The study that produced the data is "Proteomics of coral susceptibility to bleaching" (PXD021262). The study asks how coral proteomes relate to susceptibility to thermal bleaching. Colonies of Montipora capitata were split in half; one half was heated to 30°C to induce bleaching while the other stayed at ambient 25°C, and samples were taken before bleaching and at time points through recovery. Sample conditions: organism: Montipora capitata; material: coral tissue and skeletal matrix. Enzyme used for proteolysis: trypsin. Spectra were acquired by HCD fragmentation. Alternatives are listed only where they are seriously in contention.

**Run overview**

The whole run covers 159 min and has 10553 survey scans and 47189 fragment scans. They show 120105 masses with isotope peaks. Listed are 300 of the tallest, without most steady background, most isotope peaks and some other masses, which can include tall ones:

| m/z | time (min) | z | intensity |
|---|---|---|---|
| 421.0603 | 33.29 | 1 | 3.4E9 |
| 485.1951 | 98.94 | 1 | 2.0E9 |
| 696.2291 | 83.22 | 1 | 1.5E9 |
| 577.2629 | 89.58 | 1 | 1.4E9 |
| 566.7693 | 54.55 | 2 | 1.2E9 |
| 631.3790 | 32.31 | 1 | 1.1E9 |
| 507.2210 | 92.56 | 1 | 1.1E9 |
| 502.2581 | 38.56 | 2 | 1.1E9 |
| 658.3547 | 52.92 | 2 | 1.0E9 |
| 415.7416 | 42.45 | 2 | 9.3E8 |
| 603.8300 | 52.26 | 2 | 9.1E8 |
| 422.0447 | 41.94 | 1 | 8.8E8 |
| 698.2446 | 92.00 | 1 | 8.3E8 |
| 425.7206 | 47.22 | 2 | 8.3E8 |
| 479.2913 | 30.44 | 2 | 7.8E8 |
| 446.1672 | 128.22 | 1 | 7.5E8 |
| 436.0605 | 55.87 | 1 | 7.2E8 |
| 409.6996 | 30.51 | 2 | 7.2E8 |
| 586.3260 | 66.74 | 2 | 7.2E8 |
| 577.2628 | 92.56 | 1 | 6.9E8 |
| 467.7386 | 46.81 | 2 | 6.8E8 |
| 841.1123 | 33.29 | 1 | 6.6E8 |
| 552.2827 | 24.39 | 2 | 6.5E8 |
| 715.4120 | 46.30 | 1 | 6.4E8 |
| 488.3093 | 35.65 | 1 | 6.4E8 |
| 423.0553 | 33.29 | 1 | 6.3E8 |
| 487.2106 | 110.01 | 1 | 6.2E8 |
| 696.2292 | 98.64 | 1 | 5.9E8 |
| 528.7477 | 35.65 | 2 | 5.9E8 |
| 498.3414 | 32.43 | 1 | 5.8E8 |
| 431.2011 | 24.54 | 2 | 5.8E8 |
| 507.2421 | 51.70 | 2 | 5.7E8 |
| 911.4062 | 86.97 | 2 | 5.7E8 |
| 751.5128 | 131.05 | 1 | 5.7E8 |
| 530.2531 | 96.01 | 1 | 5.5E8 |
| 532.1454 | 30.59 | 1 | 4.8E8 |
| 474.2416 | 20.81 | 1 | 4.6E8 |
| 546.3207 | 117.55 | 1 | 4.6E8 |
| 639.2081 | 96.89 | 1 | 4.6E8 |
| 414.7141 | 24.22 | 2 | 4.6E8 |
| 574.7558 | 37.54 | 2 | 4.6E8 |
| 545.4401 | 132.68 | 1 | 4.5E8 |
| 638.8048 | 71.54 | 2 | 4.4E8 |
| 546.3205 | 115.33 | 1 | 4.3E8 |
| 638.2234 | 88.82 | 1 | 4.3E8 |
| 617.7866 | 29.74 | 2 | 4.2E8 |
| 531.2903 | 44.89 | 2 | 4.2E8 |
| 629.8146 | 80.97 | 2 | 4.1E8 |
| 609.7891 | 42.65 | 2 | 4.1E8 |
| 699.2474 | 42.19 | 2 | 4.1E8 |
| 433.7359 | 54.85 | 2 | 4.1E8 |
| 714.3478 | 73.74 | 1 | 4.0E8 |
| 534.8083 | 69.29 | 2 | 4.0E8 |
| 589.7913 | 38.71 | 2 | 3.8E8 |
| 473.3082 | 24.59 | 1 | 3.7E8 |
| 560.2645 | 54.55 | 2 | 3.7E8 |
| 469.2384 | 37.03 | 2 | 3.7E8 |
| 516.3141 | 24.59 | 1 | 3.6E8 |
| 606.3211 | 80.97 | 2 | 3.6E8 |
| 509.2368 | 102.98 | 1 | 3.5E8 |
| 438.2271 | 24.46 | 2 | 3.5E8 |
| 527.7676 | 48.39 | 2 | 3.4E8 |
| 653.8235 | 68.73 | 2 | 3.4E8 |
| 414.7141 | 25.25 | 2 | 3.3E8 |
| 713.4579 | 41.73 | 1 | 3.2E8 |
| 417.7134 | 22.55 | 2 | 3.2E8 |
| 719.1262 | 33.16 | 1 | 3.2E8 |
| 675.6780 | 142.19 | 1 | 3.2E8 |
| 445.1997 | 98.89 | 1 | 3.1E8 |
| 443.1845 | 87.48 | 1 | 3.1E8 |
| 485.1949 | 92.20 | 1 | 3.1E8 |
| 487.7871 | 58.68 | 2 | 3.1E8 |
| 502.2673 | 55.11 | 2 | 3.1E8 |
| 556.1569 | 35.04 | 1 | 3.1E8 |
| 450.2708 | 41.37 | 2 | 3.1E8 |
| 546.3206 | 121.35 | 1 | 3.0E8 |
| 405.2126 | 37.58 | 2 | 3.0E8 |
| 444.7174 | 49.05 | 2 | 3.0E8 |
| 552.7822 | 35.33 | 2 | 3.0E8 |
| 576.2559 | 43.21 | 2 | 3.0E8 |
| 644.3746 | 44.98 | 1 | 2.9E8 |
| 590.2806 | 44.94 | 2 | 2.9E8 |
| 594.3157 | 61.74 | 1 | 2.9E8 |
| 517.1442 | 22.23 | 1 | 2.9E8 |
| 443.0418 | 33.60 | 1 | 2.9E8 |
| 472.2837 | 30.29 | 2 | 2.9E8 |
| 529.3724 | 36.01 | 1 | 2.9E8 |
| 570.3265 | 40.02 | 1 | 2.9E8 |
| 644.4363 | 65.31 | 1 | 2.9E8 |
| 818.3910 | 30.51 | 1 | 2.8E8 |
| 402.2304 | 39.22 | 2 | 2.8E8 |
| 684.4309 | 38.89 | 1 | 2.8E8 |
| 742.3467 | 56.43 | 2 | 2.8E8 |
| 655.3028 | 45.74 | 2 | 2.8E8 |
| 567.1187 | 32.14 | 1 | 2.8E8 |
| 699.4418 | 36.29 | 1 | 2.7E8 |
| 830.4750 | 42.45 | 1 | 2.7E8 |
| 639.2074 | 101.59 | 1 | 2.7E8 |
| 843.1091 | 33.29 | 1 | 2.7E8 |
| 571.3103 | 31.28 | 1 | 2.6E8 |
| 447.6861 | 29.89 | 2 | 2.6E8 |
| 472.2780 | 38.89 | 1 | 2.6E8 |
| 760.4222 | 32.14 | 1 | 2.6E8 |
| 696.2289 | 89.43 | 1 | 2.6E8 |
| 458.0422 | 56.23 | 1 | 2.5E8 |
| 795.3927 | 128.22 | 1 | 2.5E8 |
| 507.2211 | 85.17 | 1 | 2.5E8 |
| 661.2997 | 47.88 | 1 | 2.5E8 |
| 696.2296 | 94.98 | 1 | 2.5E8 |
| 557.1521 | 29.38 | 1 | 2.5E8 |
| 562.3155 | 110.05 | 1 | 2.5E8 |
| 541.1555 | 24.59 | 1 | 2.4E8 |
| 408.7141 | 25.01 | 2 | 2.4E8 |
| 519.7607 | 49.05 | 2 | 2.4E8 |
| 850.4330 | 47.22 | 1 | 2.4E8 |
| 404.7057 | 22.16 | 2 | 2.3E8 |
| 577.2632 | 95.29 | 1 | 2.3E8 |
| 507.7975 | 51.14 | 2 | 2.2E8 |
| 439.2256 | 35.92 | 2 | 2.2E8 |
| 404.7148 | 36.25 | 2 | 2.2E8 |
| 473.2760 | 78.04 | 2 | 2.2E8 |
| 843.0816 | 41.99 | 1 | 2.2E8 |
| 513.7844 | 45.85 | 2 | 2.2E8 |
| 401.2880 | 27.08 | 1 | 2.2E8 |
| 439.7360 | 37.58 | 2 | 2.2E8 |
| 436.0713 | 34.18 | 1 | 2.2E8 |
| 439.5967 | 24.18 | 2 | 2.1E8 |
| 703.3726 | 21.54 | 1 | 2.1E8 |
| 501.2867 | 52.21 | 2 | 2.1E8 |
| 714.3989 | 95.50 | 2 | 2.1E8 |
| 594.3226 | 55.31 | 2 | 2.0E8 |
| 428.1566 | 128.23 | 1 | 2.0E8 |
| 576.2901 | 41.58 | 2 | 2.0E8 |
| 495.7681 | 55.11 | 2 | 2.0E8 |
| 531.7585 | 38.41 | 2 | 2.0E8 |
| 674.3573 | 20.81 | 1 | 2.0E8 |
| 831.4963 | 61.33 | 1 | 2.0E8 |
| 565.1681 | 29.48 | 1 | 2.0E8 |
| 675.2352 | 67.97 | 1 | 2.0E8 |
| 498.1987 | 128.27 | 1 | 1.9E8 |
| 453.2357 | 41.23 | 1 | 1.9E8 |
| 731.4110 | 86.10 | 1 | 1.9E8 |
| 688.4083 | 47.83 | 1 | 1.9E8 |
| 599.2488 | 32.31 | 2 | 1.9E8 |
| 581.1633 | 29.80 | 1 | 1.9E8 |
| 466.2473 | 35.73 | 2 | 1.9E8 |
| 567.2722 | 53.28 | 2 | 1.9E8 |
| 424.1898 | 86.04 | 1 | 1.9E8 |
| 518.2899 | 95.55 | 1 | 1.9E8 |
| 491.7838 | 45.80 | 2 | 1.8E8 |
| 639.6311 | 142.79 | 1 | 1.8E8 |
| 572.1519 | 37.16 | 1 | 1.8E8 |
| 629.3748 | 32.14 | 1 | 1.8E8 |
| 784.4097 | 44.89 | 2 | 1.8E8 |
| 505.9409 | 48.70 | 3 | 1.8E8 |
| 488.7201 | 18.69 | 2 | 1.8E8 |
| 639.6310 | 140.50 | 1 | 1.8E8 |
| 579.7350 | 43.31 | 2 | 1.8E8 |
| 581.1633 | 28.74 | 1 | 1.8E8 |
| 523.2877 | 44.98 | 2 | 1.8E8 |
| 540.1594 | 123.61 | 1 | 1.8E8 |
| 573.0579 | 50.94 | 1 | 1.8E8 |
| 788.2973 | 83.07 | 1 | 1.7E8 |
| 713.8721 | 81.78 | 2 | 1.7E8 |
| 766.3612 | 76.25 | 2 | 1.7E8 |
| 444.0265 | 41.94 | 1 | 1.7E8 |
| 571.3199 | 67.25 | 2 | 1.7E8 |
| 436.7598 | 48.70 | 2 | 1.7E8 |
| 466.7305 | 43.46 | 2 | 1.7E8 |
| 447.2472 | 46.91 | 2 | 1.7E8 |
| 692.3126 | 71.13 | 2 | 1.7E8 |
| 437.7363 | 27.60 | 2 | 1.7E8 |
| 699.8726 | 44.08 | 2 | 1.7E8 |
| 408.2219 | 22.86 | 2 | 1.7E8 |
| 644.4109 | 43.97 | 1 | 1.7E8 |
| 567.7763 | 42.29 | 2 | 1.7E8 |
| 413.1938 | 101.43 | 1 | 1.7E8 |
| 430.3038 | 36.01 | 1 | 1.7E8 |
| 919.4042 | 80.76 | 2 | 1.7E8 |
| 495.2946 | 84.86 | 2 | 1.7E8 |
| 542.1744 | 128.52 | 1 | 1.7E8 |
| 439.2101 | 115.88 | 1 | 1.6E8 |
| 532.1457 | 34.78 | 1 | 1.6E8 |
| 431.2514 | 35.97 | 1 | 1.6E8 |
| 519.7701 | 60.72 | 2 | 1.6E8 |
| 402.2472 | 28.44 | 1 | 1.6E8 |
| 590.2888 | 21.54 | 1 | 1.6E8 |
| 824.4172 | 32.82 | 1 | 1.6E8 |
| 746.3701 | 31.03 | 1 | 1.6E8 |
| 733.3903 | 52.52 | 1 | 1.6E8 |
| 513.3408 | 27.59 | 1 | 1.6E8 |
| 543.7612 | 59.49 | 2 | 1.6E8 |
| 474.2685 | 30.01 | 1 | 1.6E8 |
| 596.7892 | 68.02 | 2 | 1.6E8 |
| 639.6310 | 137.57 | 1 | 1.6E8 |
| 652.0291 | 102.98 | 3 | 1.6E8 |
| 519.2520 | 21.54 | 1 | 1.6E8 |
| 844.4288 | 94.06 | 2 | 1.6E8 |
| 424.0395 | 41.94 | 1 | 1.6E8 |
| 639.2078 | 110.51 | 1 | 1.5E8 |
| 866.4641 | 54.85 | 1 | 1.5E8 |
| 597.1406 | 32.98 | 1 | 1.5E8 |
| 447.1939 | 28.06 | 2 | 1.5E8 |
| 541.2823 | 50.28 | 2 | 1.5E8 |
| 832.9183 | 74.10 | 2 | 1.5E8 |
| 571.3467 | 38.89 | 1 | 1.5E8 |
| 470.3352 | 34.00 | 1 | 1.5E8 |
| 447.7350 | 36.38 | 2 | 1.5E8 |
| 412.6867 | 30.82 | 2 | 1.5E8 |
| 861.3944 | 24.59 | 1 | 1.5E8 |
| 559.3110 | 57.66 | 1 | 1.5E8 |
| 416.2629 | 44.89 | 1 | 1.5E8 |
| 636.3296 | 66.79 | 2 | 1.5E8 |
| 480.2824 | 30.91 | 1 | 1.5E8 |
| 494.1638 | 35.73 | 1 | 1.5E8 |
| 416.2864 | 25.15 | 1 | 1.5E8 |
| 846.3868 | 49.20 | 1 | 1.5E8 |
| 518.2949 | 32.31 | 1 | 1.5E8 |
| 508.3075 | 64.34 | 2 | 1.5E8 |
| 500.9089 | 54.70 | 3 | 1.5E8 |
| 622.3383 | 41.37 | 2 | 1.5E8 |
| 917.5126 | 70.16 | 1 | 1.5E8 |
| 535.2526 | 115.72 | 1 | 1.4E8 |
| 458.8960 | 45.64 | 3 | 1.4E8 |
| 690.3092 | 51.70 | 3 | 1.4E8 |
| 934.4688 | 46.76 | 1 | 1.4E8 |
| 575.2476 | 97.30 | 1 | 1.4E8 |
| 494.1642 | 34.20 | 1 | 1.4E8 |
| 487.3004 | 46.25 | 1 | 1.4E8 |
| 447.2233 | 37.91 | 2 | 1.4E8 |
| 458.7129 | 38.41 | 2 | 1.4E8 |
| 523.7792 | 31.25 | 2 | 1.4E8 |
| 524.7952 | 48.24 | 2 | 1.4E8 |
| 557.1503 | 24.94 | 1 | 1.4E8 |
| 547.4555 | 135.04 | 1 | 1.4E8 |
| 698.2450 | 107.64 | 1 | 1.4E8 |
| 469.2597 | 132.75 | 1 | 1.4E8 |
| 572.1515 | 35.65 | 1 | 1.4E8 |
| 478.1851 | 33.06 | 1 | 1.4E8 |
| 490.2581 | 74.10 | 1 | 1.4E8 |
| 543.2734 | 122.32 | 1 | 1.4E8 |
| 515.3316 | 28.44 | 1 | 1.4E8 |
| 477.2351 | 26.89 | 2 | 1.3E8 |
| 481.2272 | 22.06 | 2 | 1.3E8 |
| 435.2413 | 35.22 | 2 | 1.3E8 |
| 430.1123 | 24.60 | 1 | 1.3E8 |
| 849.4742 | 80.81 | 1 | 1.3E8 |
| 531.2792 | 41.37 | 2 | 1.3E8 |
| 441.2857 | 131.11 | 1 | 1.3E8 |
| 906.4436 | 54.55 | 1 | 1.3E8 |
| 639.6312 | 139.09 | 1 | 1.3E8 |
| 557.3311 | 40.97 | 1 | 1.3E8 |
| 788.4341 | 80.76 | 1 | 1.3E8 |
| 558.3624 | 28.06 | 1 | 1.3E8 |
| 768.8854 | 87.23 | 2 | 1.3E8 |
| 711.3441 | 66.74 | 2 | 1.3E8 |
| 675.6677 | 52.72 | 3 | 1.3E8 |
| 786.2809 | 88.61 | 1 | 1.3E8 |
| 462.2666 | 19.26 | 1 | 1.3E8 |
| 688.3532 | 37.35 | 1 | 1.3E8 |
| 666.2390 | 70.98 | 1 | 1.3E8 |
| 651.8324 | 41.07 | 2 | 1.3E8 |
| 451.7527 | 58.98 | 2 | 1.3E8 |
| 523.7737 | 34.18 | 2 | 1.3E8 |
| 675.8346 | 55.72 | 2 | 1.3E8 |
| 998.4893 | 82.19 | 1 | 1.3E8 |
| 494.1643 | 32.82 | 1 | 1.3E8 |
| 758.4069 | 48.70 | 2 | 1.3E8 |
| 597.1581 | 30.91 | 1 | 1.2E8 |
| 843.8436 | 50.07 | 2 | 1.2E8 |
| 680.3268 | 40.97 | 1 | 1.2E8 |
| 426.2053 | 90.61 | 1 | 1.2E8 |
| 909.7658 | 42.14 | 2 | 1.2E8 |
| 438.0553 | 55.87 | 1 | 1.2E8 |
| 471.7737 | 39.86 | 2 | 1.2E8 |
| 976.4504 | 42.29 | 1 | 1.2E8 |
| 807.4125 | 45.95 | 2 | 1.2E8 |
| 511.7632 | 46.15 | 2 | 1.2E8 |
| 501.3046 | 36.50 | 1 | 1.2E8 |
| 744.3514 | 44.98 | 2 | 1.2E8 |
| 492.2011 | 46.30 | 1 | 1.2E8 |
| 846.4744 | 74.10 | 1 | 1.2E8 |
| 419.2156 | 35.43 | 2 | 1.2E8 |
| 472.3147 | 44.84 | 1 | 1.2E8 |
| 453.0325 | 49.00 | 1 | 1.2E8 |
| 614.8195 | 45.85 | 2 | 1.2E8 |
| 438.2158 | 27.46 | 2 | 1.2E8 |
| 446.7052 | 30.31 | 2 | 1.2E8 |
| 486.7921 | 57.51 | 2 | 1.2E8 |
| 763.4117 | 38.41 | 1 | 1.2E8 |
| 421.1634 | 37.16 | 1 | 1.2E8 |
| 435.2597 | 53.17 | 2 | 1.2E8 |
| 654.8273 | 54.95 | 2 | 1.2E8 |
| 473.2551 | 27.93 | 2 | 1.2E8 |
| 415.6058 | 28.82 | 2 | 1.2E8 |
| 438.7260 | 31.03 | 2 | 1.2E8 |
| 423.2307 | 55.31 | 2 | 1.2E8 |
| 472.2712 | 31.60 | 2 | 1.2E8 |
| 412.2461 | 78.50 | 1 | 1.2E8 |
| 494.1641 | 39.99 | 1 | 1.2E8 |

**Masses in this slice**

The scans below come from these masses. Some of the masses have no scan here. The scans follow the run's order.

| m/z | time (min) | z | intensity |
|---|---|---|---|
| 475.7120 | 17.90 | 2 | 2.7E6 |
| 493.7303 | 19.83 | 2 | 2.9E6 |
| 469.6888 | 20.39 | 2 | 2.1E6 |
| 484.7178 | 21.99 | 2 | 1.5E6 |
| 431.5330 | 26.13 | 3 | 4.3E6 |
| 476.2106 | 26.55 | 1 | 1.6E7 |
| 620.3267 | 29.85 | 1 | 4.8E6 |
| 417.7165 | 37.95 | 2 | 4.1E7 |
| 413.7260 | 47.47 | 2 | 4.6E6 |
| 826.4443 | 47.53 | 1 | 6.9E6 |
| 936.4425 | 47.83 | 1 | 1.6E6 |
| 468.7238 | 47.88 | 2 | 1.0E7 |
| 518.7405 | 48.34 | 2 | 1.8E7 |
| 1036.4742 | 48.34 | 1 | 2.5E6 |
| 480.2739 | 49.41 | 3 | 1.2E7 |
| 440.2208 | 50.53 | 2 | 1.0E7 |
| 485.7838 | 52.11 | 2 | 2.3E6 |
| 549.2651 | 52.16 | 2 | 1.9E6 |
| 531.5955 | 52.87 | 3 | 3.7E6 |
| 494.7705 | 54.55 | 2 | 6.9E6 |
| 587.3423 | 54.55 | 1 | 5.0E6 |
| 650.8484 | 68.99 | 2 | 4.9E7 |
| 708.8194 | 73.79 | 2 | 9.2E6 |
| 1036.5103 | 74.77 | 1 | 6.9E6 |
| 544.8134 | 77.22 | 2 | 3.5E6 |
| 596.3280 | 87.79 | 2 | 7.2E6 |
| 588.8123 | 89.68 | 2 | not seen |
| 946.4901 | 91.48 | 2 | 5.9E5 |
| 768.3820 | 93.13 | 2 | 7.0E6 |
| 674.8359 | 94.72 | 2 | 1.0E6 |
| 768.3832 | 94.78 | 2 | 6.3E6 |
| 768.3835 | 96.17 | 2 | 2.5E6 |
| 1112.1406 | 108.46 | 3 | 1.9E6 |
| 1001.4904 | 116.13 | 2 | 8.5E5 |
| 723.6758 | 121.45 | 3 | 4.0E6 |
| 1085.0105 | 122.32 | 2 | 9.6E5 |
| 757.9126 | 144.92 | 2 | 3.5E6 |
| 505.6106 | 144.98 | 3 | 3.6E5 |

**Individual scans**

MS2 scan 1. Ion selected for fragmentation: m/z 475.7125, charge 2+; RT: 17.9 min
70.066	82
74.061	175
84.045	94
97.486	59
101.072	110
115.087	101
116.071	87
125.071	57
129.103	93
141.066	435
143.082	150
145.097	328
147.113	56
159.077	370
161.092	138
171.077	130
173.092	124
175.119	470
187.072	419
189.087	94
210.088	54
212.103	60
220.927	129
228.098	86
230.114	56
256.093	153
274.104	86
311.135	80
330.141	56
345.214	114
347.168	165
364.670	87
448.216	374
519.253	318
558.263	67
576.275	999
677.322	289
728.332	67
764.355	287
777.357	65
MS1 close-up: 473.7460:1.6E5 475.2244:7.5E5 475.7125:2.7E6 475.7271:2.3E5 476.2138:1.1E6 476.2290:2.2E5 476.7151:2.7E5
Fragment assignments:
175.119  y1 +R
347.168  y3 +GD
448.216  y4 +T
519.253  y5 +A
576.275  y6 +G
677.322  y7 +T
764.355  y8 +S
187.072  b2 +AD
274.104  b3 +S
330.141  y3-NH3
558.263  y6-H2O
256.093  b3-H2O
159.077  a2
145.097  internal-AT-CO
161.092  internal-ST-CO
171.077  internal-ST-H2O
173.092  internal-AT
189.087  internal-ST
212.103  internal-TGA-H2O
230.114  internal-TGA
74.061  imm. T
Proposed sequence: ADSTGATGDR [99%]

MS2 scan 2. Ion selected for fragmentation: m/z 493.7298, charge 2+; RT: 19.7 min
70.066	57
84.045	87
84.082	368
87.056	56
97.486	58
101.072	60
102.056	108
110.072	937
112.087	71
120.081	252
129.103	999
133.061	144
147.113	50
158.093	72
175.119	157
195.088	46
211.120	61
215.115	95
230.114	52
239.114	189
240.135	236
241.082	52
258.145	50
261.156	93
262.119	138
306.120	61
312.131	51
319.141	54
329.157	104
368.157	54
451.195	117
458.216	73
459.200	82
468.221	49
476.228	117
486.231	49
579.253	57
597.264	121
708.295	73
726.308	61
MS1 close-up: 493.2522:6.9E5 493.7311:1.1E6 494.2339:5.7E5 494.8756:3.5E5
Fragment assignments:
133.061  y1 +N
261.156  y2 +K
239.114  b2 +HT
368.157  b3 +E
597.264  b5 +TQ
726.308  b6 +E
451.195  b4-H2O
579.253  b5-H2O
708.295  b6-H2O
211.120  a2
84.045  imm. E-H2O
84.082  imm. K-NH3
87.056  imm. N
101.072  imm. Q
102.056  imm. E
110.072  imm. H
Proposed sequence: HTETQEKN [99%]

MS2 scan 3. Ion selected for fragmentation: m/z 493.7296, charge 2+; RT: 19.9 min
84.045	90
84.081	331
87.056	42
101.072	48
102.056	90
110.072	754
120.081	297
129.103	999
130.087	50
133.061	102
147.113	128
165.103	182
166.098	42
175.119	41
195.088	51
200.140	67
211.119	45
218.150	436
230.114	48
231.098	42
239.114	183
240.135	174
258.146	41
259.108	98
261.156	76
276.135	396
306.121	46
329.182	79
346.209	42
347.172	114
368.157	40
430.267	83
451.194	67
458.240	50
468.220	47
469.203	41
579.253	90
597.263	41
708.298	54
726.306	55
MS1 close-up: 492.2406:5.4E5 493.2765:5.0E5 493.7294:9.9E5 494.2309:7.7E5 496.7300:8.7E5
The same precursor as scan 2 and at about the same time. Shared peaks include scan 2's b2, b3, b5, b6, y1 and y2.
Fragment assignments:
133.061  y1 +N
261.156  y2 +K
239.114  b2 +HT
368.157  b3 +E
469.203  b4 +T
597.263  b5 +Q
726.306  b6 +E
451.194  b4-H2O
579.253  b5-H2O
708.298  b6-H2O
211.119  a2
84.045  imm. E-H2O
84.081  imm. K-NH3
87.056  imm. N
101.072  imm. Q
102.056  imm. E
110.072  imm. H
Proposed sequence: HTETQEKN [90%]

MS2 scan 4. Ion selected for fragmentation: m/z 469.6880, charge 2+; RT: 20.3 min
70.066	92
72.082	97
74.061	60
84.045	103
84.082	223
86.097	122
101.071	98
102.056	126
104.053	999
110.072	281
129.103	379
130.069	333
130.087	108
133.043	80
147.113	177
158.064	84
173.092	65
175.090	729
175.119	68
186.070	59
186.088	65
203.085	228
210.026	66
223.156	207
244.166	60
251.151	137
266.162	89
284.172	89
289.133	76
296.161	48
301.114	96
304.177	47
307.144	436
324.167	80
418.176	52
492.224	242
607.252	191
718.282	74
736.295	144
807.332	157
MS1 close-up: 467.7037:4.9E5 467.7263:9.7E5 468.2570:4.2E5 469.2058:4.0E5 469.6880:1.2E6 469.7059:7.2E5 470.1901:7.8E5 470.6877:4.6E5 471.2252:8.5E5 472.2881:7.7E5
Fragment assignments:
147.113  y1 +K
307.144  y2 +C(cam)
492.224  y4 +GQ
607.252  y5 +D
736.295  y6 +E
807.332  y7 +A
203.085  b2 +MA
129.103  y1-H2O
130.087  y1-NH3
289.133  y2-H2O
418.176  y3-NH3
718.282  y6-H2O
175.090  a2
186.088  internal-GQ
301.114  internal-DGQ
84.045  imm. E-H2O
84.082  imm. K-NH3
101.071  imm. Q
102.056  imm. E
104.053  imm. M
133.043  imm. C(cam)
Proposed sequence: MAEDGQC(cam)K [90%]

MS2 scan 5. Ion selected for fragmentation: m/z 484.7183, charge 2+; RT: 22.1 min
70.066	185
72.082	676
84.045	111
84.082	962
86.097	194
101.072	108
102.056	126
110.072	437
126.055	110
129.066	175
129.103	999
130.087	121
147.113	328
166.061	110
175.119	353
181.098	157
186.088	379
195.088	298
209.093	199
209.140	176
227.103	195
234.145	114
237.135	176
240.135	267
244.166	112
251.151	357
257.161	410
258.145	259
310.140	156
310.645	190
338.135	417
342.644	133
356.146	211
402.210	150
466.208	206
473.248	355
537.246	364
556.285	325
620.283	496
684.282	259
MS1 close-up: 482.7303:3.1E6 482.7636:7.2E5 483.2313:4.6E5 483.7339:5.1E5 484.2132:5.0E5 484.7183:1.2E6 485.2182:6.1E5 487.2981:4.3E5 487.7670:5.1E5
Fragment assignments:
175.119  y1 +R
466.208  y4 +GM(ox)S
537.246  y5 +A
684.282  y6 +M(ox)
342.644  y6²⁺
129.066  b2 +AG
186.088  b3 +G
402.210  y4-CH4SO
473.248  y5-CH4SO
620.283  y6-CH4SO
310.645  y6-CH4SO²⁺
101.072  a2
72.082  imm. V
Proposed sequence: AGGVM(ox)AGM(ox)SR [99%]

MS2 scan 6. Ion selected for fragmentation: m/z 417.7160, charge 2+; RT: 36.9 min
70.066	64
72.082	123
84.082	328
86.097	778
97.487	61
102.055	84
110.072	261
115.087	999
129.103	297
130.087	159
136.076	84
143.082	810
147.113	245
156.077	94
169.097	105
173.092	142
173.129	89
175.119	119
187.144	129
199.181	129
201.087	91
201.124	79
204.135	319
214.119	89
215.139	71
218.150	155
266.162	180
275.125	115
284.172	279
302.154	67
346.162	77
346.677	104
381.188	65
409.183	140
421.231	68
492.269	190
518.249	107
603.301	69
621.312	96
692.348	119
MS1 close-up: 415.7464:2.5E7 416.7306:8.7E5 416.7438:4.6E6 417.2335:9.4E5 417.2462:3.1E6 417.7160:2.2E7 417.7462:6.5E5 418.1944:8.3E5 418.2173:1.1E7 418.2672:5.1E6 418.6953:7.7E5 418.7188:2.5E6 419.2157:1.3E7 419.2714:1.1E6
Fragment assignments:
147.113  y1 +K
284.172  y2 +H
421.231  y3 +H
492.269  y4 +A
621.312  y5 +E
692.348  y6 +A
346.677  y6²⁺
143.082  b2 +AA
214.119  b3 +A
129.103  y1-H2O
130.087  y1-NH3
266.162  y2-H2O
603.301  y5-H2O
302.154  y5-H2O²⁺
115.087  a2
173.092  internal-AE-CO
201.087  internal-AE
275.125  internal-HH
346.162  internal-AHH
409.183  internal-AEAH
84.082  imm. K-NH3
102.055  imm. E
110.072  imm. H
Proposed sequence: AAAEAHHK [99%]

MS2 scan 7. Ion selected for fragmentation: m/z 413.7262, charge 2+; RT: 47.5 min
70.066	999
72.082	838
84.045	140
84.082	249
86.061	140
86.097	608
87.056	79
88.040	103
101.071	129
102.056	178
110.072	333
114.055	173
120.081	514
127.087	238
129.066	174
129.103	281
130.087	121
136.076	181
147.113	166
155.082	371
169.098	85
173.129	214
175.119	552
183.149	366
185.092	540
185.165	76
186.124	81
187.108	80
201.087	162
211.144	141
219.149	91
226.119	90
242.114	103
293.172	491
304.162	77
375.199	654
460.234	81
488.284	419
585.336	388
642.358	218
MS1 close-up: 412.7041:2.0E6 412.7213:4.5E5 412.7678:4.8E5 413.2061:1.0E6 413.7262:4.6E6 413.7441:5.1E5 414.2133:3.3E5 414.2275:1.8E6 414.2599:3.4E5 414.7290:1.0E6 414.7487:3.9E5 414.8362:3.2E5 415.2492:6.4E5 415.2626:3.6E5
Fragment assignments:
175.119  y1 +R
304.162  y2 +E
375.199  y3 +A
488.284  y4 +I
585.336  y5 +P
293.172  y5²⁺
642.358  y6 +G
114.055  b1 +(ac)-A
185.092  b2 +A
242.114  b3 +G
86.061  a1
101.071  internal-AG-CO
127.087  internal-GP-CO
129.066  internal-AG
155.082  internal-GP
183.149  internal-PI-CO
201.087  internal-AE
211.144  internal-PI
226.119  internal-AGP
70.066  imm. P
84.045  imm. E-H2O
86.097  imm. L/I
102.056  imm. E
Proposed sequence: (ac)-AAGPIAER [99%]

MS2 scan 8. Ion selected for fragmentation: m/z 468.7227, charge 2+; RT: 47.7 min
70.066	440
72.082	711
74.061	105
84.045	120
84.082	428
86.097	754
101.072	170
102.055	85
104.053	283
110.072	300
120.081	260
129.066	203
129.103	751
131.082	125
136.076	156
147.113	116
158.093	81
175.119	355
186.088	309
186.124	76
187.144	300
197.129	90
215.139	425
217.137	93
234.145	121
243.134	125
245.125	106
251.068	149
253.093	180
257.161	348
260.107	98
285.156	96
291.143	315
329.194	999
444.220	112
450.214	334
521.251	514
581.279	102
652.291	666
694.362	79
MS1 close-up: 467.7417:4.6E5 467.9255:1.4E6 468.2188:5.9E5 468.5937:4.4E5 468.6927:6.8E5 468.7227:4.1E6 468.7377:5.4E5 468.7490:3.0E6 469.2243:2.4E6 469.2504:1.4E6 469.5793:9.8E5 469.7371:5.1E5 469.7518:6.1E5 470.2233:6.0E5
Compared with scan 5, the neutral mass is about 31.99 Da lighter. Shared peaks include scan 5's b2, b3 and y1. Shifted by that mass: scan 5's y6 to 652.291.
Fragment assignments:
175.119  y1 +R
450.214  y4 +GMS
521.251  y5 +A
652.291  y6 +M
129.066  b2 +AG
186.088  b3 +G
285.156  b4 +V
245.125  y2-NH3
101.072  a2
158.093  a3
257.161  a4
260.107  internal-MAG
72.082  imm. V
104.053  imm. M
Proposed sequence: AGGVMAGMSR [99%]

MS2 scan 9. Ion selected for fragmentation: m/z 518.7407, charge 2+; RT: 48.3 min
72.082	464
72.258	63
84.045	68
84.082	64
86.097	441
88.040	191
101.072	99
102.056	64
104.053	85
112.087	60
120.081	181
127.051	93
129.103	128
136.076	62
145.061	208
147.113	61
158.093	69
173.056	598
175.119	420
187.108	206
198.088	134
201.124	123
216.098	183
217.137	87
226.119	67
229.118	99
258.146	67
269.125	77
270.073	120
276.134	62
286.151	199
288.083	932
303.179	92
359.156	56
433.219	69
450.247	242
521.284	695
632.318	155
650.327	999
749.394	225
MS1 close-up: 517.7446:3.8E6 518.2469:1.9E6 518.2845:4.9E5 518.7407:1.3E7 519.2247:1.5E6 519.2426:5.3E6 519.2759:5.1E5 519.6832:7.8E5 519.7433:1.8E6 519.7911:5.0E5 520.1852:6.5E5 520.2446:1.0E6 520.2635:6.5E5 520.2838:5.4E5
Fragment assignments:
175.119  y1 +R
303.179  y2 +Q
450.247  y3 +F
521.284  y4 +A
650.327  y5 +E
749.394  y6 +V
173.056  b2 +DG
288.083  b3 +D
158.093  y1-NH3
286.151  y2-NH3
433.219  y3-NH3
632.318  y5-H2O
270.073  b3-H2O
88.040  a1
145.061  a2
201.124  internal-VE-CO
229.118  internal-VE
276.134  internal-FQ
72.082  imm. V
84.045  imm. E-H2O
101.072  imm. Q
102.056  imm. E
112.087  imm. R-NH3
120.081  imm. F
Proposed sequence: DGDVEAFQR [99%]

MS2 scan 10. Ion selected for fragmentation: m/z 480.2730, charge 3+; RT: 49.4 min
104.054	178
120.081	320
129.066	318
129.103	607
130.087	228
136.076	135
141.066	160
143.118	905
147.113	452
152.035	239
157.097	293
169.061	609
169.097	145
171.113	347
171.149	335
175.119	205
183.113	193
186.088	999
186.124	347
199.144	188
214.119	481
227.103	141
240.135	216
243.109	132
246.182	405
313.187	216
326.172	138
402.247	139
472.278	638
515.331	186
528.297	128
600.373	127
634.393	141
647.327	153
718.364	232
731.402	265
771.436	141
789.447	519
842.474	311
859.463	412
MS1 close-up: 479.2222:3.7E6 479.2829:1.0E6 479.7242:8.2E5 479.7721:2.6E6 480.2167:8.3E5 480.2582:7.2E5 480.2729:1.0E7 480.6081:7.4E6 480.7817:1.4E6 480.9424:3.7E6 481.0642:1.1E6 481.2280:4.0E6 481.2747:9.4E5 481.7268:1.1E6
Fragment assignments:
147.113  y1 +K
246.182  y2 +V
472.278  y4 +PE
600.373  y5 +K
842.474  y7 +NQ
528.297  y9²⁺ +NV
186.088  b2 +GQ
129.103  y1-H2O
130.087  y1-NH3
169.061  b2-NH3
313.187  internal-VVN
326.172  internal-PEV
Proposed sequence: GQVVNVNQKPEVK [99%]

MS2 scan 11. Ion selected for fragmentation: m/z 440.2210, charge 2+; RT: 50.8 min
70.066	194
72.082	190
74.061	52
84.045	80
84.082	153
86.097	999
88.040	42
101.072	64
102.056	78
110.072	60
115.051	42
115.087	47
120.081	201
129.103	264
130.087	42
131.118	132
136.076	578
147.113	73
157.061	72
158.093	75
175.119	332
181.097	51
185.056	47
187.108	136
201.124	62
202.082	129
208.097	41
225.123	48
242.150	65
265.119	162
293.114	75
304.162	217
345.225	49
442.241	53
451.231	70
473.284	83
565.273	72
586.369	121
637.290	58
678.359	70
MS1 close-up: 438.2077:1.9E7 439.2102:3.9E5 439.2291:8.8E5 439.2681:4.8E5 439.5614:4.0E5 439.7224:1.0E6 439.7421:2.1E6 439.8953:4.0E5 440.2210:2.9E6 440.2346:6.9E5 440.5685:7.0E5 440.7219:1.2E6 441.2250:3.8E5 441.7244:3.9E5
Fragment assignments:
175.119  y1 +R
304.162  y2 +E
451.231  y3 +F
565.273  y4 +N
678.359  y5 +I
202.082  b2 +NS
158.093  y1-NH3
185.056  b2-NH3
201.124  internal-SI
84.045  imm. E-H2O
86.097  imm. L/I
102.056  imm. E
120.081  imm. F
Proposed sequence: NSINFER [90%]

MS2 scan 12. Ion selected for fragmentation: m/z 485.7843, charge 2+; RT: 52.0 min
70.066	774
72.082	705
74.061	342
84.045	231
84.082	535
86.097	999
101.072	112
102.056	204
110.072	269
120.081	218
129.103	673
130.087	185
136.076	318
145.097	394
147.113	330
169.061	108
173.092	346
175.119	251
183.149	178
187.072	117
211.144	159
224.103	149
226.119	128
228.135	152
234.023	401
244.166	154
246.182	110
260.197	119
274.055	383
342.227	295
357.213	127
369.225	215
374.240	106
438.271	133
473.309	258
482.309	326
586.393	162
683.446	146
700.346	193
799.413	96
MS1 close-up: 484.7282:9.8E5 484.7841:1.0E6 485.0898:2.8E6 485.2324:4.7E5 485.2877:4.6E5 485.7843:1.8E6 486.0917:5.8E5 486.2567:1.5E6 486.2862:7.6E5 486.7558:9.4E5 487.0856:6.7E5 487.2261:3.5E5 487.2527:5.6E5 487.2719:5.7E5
Fragment assignments:
147.113  y1 +K
246.182  y2 +V
374.240  y3 +Q
473.309  y4 +V
586.393  y5 +L
683.446  y6 +P
342.227  y6²⁺
187.072  b2 +EG
129.103  y1-H2O
130.087  y1-NH3
357.213  y3-NH3
169.061  b2-H2O
102.056  a1
183.149  internal-PL-CO
211.144  internal-PL
228.135  internal-VQ
438.271  internal-PLVQ
70.066  imm. P
72.082  imm. V
74.061  imm. T
84.045  imm. E-H2O
84.082  imm. K-NH3
86.097  imm. L/I
101.072  imm. Q
Proposed sequence: EGTPLVQVK [99%]

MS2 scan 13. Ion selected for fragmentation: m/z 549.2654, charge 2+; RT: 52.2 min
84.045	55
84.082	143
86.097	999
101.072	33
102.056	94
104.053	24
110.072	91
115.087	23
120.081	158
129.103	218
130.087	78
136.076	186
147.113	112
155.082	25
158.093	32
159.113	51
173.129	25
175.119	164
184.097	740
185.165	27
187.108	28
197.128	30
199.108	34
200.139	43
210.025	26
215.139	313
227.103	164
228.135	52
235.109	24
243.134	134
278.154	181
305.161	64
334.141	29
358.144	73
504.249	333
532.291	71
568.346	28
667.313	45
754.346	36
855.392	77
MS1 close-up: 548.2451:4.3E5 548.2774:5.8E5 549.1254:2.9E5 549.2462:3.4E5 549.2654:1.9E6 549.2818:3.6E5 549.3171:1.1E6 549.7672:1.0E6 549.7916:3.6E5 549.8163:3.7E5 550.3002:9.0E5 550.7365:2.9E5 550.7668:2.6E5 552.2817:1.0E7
Fragment assignments:
147.113  y1 +K
278.154  y2 +M
504.249  y4 +PE
667.313  y5 +Y
754.346  y6 +S
855.392  y7 +T
243.134  b2 +IE
129.103  y1-H2O
130.087  y1-NH3
215.139  a2
199.108  internal-PE-CO
227.103  internal-PE
358.144  internal-PEM
84.045  imm. E-H2O
84.082  imm. K-NH3
86.097  imm. L/I
102.056  imm. E
104.053  imm. M
136.076  imm. Y
Proposed sequence: IETSYPEMK [99%]

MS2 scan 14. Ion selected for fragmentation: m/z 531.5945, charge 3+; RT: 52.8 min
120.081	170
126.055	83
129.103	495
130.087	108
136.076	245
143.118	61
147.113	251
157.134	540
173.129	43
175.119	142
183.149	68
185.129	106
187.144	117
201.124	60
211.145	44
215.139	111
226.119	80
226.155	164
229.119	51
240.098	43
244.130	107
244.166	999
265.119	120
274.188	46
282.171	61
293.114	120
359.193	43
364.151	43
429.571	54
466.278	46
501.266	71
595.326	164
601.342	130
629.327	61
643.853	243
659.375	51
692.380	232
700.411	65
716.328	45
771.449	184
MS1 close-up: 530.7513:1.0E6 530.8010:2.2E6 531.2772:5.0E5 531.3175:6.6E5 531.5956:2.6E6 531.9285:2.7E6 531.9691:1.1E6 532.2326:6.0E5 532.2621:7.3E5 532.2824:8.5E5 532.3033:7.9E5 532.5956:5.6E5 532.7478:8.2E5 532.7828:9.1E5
Fragment assignments:
147.113  y1 +K
244.166  y2 +P
359.193  y3 +D
501.266  y5 +AA
629.327  y7 +GA
185.129  b2 +AI
129.103  y1-H2O
130.087  y1-NH3
226.155  y2-H2O
157.134  a2
Proposed sequence: AIDKM(ox)IEM(ox)GAAADPK [90%]

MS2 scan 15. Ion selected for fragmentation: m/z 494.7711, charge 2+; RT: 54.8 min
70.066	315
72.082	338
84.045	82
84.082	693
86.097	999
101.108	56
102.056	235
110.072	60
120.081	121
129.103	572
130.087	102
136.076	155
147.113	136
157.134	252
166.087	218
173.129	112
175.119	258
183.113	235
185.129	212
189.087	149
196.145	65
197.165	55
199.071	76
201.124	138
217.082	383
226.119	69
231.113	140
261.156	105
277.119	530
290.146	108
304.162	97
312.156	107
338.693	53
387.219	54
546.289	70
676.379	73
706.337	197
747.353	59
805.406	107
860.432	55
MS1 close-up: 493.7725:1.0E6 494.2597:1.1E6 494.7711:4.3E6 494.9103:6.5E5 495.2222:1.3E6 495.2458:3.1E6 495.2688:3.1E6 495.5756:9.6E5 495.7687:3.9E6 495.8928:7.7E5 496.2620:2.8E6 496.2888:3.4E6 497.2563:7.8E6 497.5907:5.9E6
Fragment assignments:
147.113  y1 +K
261.156  y2 +N
747.353  y6
860.432  y7 +I
129.103  y1-H2O
130.087  y1-NH3
101.108  a1
84.045  imm. E-H2O
84.082  imm. K-NH3
86.097  imm. L/I
102.056  imm. E
Proposed sequence: KIEDLENK [80%]; alternatively none of these [20%]

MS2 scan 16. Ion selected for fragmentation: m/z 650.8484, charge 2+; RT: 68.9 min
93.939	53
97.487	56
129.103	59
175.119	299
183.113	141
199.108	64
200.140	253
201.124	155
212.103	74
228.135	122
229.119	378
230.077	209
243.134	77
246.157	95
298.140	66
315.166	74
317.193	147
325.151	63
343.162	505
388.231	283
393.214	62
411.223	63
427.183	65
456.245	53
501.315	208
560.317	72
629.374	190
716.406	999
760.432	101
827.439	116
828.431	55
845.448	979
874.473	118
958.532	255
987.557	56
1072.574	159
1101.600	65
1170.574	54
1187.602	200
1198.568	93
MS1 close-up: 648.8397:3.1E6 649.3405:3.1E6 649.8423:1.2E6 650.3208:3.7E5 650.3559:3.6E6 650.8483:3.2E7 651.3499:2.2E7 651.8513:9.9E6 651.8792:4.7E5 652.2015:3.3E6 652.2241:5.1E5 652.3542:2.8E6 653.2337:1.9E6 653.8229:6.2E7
Fragment assignments: none
Proposed sequence: no peptide assigned

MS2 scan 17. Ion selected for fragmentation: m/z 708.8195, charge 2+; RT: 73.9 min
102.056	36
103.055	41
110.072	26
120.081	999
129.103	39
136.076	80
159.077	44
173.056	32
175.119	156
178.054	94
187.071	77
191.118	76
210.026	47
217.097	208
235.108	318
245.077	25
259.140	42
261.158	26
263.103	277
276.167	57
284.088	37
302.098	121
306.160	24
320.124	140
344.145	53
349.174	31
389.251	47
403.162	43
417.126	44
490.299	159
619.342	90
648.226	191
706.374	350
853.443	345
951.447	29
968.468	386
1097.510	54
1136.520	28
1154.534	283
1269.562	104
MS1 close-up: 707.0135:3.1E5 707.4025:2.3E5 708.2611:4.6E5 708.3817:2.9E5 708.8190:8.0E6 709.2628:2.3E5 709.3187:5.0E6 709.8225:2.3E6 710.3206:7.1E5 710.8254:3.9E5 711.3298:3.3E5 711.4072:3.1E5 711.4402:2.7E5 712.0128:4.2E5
Fragment assignments:
175.119  y1 +R
276.167  y2 +T
389.251  y3 +L
490.299  y4 +T
619.342  y5 +E
706.374  y6 +S
853.443  y7 +F
968.468  y8 +D
1269.562  y11 +EGD
259.140  y2-NH3
951.447  y8-NH3
159.077  internal-EG-CO
173.056  internal-GD
187.071  internal-EG
217.097  internal-FS-H2O
235.108  internal-FS
263.103  internal-DF
284.088  internal-EGD-H2O
302.098  internal-EGD
417.126  internal-EGDD
102.056  imm. E
120.081  imm. F
Proposed sequence: FEGDDFSETLTR [99%]

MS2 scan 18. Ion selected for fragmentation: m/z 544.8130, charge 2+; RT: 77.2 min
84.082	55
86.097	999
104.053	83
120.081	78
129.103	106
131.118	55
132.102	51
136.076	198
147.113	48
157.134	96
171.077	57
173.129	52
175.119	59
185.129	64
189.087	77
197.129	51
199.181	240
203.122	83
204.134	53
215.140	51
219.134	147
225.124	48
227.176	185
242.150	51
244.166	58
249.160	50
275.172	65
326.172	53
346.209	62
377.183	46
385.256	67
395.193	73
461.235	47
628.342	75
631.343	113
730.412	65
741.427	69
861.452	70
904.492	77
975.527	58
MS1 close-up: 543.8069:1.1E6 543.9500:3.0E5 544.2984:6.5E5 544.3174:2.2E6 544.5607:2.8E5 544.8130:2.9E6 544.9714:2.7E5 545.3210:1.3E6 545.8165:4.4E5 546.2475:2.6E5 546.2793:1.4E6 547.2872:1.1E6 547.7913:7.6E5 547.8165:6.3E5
Fragment assignments:
175.119  y1 +R
385.256  y3 +IP
628.342  y5 +QD
741.427  y6 +L
904.492  y7 +Y
975.527  y8 +A
185.129  b2 +IA
157.134  a2
242.150  internal-LQ
326.172  internal-DIP
86.097  imm. L/I
136.076  imm. Y
Proposed sequence: IAYLQDIPR [90%]

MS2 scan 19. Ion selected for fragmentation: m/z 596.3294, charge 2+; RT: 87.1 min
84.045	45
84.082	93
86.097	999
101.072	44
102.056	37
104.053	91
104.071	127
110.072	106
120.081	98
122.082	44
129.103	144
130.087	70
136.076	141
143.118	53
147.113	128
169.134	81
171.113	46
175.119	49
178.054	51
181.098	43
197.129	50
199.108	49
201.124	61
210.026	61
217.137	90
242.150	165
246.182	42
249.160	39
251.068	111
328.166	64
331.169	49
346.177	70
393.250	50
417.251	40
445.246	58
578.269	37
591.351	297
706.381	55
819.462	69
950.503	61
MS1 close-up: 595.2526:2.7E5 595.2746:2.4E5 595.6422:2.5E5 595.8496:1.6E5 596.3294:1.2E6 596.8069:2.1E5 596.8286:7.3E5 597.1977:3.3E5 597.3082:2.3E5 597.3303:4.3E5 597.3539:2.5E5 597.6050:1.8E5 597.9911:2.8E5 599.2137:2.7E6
Fragment assignments:
147.113  y1 +K
246.182  y2 +V
393.250  y3 +F
591.351  y5 +PT
706.381  y6 +D
819.462  y7 +L
950.503  y8 +M
242.150  b3 +AGI
129.103  y1-H2O
130.087  y1-NH3
101.072  a2
143.118  internal-GI-CO
171.113  internal-GI
181.098  internal-PT-H2O
199.108  internal-PT
328.166  internal-PTF-H2O
346.177  internal-PTF
445.246  internal-PTFV
84.082  imm. K-NH3
86.097  imm. L/I
104.053  imm. M
120.081  imm. F
Proposed sequence: AGIMLDPTFVK [99%]

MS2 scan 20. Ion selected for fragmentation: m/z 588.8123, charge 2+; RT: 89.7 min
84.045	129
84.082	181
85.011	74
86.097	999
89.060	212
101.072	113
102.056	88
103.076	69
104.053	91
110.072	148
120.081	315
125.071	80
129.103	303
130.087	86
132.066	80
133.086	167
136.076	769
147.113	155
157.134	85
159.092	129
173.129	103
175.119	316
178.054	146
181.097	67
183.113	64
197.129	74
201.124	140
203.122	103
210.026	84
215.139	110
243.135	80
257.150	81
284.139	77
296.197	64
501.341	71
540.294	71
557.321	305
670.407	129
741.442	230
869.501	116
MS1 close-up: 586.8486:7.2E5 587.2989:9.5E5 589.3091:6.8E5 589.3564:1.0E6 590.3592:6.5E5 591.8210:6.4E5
Fragment assignments:
175.119  y1 +R
557.321  y4 +PWV
670.407  y5 +L
741.442  y6 +A
869.501  y7 +Q
540.294  y4-NH3
284.139  internal-PW
84.045  imm. Q-NH3
86.097  imm. L/I
101.072  imm. Q
136.076  imm. Y
159.092  imm. W
Proposed sequence: SGYQALPWVR [90%]

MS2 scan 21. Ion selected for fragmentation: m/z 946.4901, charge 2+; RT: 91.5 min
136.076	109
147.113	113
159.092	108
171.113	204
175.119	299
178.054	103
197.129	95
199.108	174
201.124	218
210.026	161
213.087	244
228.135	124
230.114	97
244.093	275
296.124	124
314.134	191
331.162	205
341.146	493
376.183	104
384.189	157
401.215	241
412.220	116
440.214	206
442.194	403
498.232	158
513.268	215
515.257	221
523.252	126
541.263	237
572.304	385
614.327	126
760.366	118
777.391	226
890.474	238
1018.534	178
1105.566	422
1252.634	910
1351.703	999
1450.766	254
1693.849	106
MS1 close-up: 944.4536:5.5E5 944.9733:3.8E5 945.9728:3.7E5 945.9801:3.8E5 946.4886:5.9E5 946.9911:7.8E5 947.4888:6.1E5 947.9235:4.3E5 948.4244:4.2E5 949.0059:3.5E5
Fragment assignments:
175.119  y1 +R
401.215  y3 +PE
515.257  y4 +N
614.327  y5 +V
777.391  y6 +Y
890.474  y7 +L
1018.534  y8 +Q
1105.566  y9 +S
1252.634  y10 +F
1351.703  y11 +V
1450.766  y12 +V
1693.849  y14 +DQ
199.108  b2 +TP
314.134  b3 +D
442.194  b4 +Q
541.263  b5 +V
384.189  y3-NH3
498.232  y4-NH3
760.366  y6-NH3
296.124  b3-H2O
523.252  b5-H2O
171.113  a2
513.268  a5
213.087  internal-PD
228.135  internal-QV
244.093  internal-DQ
341.146  internal-PDQ
440.214  internal-PDQV
136.076  imm. Y
Proposed sequence: TPDQVVFSQLYVNPER [90%]

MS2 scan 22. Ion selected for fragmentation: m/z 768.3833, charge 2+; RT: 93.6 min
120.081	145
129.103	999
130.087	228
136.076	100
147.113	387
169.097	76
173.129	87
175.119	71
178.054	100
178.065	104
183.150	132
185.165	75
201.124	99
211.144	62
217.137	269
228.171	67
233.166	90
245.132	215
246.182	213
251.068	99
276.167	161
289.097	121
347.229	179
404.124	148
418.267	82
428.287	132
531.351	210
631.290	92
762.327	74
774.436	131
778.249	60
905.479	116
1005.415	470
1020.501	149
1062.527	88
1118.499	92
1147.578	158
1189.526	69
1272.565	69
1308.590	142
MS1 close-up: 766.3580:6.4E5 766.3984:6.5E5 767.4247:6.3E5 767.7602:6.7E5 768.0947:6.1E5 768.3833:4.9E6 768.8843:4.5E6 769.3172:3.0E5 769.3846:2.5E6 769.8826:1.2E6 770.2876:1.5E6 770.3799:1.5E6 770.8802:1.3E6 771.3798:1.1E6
Fragment assignments: none
Proposed sequence: not identified

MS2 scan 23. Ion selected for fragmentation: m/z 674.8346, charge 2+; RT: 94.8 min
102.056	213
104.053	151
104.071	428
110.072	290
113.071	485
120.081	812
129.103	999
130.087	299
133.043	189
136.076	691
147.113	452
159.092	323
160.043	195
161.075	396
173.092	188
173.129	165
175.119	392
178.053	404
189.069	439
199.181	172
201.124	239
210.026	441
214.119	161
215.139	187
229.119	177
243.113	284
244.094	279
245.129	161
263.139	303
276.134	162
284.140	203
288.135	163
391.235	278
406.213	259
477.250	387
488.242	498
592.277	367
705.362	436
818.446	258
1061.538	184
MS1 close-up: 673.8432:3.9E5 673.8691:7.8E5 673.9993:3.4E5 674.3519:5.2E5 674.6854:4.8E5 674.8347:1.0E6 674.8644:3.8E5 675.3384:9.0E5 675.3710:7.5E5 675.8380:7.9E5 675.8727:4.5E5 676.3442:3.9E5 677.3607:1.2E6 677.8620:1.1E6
Fragment assignments:
147.113  y1 +K
406.213  y3 +C(cam)V
477.250  y4 +A
592.277  y5 +D
705.362  y6 +L
818.446  y7 +L
1061.538  y9 +NE
189.069  b2 +GM
288.135  b3 +V
129.103  y1-H2O
130.087  y1-NH3
161.075  a2
102.056  imm. E
104.053  imm. M
133.043  imm. C(cam)
Proposed sequence: GMVNELLDAC(cam)VK [99%]

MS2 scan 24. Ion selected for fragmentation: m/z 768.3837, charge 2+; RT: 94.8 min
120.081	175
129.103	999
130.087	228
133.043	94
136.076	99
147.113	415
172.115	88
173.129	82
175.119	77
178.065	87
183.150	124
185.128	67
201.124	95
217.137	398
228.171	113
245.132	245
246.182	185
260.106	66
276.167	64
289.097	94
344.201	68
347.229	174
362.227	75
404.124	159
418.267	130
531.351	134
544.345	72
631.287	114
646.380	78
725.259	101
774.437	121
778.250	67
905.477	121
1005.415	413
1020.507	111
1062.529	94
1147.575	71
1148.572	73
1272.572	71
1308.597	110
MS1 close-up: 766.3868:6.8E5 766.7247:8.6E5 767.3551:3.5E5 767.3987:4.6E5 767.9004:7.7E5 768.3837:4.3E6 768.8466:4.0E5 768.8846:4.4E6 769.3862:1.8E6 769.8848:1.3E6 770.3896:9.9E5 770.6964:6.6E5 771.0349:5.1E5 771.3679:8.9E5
Fragment assignments: none
Proposed sequence: no confident match

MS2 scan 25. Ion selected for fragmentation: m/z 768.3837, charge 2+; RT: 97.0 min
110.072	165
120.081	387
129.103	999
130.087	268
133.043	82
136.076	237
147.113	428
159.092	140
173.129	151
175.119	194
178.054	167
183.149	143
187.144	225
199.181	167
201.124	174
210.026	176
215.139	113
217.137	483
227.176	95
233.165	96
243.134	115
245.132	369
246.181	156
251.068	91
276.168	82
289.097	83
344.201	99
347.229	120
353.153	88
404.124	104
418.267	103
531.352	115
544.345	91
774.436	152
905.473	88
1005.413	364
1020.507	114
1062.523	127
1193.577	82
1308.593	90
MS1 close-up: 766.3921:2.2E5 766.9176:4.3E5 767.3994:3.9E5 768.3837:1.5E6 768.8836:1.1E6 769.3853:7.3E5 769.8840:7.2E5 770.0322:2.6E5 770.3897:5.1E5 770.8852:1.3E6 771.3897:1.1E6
Fragment assignments: none
Proposed sequence: not identified

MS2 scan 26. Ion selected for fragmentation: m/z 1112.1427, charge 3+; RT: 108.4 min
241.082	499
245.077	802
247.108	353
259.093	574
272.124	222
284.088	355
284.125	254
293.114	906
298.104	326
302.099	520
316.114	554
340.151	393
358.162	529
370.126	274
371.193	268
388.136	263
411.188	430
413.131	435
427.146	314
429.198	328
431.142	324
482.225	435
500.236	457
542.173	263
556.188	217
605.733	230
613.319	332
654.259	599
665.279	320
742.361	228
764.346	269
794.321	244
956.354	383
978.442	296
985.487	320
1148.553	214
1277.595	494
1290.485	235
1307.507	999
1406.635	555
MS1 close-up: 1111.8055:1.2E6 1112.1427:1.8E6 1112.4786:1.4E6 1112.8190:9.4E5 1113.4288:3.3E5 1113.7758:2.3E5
Fragment assignments:
245.077  b2 +ED
358.162  b3 +L
429.198  b4 +A
500.236  b5 +A
613.319  b6 +L
742.361  b7 +E
985.487  b9 +KD
1148.553  b10 +Y
1277.595  b11 +E
1406.635  b12 +E
293.114  y2-H2O
340.151  b3-H2O
411.188  b4-H2O
482.225  b5-H2O
241.082  internal-EE-H2O
259.093  internal-EE
272.124  internal-GVD
298.104  internal-GEE-H2O
316.114  internal-GEE
370.126  internal-EEE-H2O
371.193  internal-DLAA
388.136  internal-EEE
Proposed sequence: EDLAALEKDYEEVGVDSAEAGEEEDEAEEY picked at isotope +1 [90%]

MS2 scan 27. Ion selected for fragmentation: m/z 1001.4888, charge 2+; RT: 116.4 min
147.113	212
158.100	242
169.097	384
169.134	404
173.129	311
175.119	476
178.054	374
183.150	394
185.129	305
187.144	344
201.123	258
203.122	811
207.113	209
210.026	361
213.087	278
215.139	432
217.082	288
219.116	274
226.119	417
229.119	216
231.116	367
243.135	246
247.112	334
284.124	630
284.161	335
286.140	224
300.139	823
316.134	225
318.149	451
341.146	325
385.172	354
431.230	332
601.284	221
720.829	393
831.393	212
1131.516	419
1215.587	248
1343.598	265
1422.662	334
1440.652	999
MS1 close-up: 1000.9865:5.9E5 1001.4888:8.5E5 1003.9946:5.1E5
Fragment assignments: none
Proposed sequence: none found

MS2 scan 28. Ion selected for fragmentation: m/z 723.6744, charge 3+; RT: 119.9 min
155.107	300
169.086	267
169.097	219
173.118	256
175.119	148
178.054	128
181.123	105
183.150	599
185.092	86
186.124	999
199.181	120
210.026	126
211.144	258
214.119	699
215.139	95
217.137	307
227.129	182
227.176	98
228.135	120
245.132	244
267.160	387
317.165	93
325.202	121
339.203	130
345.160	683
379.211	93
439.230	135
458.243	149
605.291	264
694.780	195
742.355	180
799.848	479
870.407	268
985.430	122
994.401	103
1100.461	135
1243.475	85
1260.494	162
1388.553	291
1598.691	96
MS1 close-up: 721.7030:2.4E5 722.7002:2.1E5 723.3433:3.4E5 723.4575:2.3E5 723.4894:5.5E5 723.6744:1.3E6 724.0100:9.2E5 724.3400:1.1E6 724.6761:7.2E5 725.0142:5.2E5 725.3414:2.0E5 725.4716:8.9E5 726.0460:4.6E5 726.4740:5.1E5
Fragment assignments:
605.291  y5
742.355  y6 +H
870.407  y8 +GA
985.430  y9 +D
1100.461  y10 +D
1260.494  y11 +C(cam)
1388.553  y13 +GA
694.780  y13²⁺
214.119  b2 +NV
1243.475  y11-NH3
186.124  a2
Proposed sequence: NVILLPMGAC(cam)DDGAHSQNEK [90%]

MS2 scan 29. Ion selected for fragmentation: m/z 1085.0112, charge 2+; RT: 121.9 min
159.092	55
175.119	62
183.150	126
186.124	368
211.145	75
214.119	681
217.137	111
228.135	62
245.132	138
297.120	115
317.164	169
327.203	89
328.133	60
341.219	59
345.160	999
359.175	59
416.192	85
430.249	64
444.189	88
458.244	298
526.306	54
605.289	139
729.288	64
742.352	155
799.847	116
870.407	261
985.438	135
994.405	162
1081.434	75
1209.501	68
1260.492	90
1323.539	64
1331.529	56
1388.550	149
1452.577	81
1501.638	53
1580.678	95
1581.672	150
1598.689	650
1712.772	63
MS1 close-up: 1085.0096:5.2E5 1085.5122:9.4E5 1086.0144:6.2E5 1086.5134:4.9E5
Same neutral mass as scan 28, at another charge, but 2 min later. The peaks in common include that scan's b2, y5, y6, y8, y9, y11 and y13.
Fragment assignments:
605.289  y5
742.352  y6 +H
870.407  y8 +GA
985.438  y9 +D
1260.492  y11 +C(cam)D
1331.529  y12 +A
1388.550  y13 +G
214.119  b2 +NV
327.203  b3 +I
186.124  a2
Proposed sequence: NVILLPMGAC(cam)DDGAHSQNEK [90%]

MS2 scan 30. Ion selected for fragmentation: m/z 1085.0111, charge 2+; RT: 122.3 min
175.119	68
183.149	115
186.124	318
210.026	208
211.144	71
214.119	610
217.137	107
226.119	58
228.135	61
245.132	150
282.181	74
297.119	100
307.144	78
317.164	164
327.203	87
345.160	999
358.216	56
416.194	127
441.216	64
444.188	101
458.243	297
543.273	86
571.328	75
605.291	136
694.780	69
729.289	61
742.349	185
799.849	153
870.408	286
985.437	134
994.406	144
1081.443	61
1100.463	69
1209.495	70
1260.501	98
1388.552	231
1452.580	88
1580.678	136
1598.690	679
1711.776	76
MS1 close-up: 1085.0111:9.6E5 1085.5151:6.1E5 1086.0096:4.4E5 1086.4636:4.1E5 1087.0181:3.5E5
Same precursor as scan 29 and at about the same time. Shared peaks include that scan's b2, b3, y5, y6, y8, y9, y11 and y13.
Fragment assignments:
605.291  y5
742.349  y6 +H
870.408  y8 +GA
985.437  y9 +D
1100.463  y10 +D
1260.501  y11 +C(cam)
1388.552  y13 +GA
694.780  y13²⁺
214.119  b2 +NV
327.203  b3 +I
186.124  a2
Proposed sequence: NVILLPMGAC(cam)DDGAHSQNEK [90%]

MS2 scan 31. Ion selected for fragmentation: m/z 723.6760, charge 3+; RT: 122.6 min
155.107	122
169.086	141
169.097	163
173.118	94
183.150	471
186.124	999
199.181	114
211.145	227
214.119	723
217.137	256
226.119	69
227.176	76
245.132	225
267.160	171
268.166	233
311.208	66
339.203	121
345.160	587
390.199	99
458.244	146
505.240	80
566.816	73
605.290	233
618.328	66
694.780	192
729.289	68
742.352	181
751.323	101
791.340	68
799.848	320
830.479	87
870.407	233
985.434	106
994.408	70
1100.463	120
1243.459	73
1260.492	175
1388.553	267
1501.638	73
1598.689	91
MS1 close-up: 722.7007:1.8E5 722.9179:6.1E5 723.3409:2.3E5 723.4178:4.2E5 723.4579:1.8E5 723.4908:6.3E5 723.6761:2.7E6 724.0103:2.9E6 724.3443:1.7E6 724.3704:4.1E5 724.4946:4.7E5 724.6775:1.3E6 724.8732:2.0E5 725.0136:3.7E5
Same neutral mass as scan 30, at another charge and at about the same time. Recurring here: scan 30's y5, y6, y8, y9, y10, y11, y13 and y13²⁺.
Fragment assignments:
390.199  y3 +NEK
605.290  y5 +SQ
742.352  y6 +H
870.407  y8 +GA
985.434  y9 +D
1100.463  y10 +D
1260.492  y11 +C(cam)
1388.553  y13 +GA
694.780  y13²⁺
214.119  b2 +NV
1243.459  y11-NH3
186.124  a2
183.150  internal-LP-CO
199.181  internal-IL-CO
211.145  internal-LP
227.176  internal-IL
Proposed sequence: NVILLPMGAC(cam)DDGAHSQNEK [90%]

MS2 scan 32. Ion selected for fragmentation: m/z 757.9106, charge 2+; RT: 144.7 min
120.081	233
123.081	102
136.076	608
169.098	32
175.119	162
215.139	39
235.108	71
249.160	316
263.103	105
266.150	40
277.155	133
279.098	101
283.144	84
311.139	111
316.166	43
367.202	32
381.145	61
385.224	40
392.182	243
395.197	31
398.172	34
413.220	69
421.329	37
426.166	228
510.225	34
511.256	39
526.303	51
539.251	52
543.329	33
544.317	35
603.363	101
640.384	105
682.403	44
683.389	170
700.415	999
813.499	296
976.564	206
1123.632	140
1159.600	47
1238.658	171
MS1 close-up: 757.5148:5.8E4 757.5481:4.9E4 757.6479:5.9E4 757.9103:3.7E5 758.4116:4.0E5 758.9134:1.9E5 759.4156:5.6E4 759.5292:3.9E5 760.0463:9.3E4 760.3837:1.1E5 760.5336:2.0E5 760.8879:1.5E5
Fragment assignments:
175.119  y1 +R
603.363  y5
700.415  y6 +P
813.499  y7 +L
976.564  y8 +Y
1123.632  y9 +F
1238.658  y10 +D
277.155  b2 +IY
392.182  b3 +D
539.251  b4 +F
683.389  y6-NH3
249.160  a2
511.256  a4
169.098  internal-PA
235.108  internal-DF-CO
263.103  internal-DF
266.150  internal-PPA
279.098  internal-YD
283.144  internal-FY-CO
311.139  internal-FY
316.166  internal-PAF
413.220  internal-PPAF
426.166  internal-YDF
526.303  internal-PPAFL
120.081  imm. F
136.076  imm. Y
Proposed sequence: IYDFYLPPAFLR [99%]

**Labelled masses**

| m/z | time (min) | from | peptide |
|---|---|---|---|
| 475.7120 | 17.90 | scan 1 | ADSTGATGDR |
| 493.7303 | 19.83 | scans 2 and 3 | HTETQEKN |
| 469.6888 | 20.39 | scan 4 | MAEDGQC(cam)K |
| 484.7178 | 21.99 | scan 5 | AGGVM(ox)AGM(ox)SR |
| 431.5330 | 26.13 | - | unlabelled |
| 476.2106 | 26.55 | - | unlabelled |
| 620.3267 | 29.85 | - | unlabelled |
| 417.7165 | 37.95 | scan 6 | AAAEAHHK |
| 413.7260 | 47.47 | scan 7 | (ac)-AAGPIAER |
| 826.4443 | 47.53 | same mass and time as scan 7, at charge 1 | (ac)-AAGPIAER |
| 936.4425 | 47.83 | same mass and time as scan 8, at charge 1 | AGGVMAGMSR |
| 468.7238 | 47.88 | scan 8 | AGGVMAGMSR |
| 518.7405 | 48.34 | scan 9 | DGDVEAFQR |
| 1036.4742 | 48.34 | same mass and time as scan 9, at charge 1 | DGDVEAFQR |
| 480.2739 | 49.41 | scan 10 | GQVVNVNQKPEVK |
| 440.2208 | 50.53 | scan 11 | NSINFER |
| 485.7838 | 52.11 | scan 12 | EGTPLVQVK |
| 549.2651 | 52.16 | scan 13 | IETSYPEMK |
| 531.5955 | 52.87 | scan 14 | AIDKM(ox)IEM(ox)GAAADPK |
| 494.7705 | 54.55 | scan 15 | KIEDLENK (uncertain) |
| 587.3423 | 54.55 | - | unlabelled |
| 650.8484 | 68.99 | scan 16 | unlabelled |
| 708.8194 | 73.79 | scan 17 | FEGDDFSETLTR |
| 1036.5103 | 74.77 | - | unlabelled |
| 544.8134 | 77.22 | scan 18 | IAYLQDIPR |
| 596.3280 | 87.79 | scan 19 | AGIMLDPTFVK |
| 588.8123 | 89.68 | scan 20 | SGYQALPWVR |
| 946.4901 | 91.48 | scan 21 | TPDQVVFSQLYVNPER |
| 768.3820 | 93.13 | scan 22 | unlabelled |
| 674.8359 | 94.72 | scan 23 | GMVNELLDAC(cam)VK |
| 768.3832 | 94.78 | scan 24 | unlabelled |
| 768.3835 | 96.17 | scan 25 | unlabelled |
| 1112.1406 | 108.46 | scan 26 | EDLAALEKDYEEVGVDSAEAGEEEDEAEEY picked at isotope +1 |
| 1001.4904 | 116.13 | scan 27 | unlabelled |
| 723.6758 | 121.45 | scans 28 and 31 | NVILLPMGAC(cam)DDGAHSQNEK |
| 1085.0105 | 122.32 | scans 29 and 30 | NVILLPMGAC(cam)DDGAHSQNEK |
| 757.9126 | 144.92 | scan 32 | IYDFYLPPAFLR |
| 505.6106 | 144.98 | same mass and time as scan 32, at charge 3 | IYDFYLPPAFLR |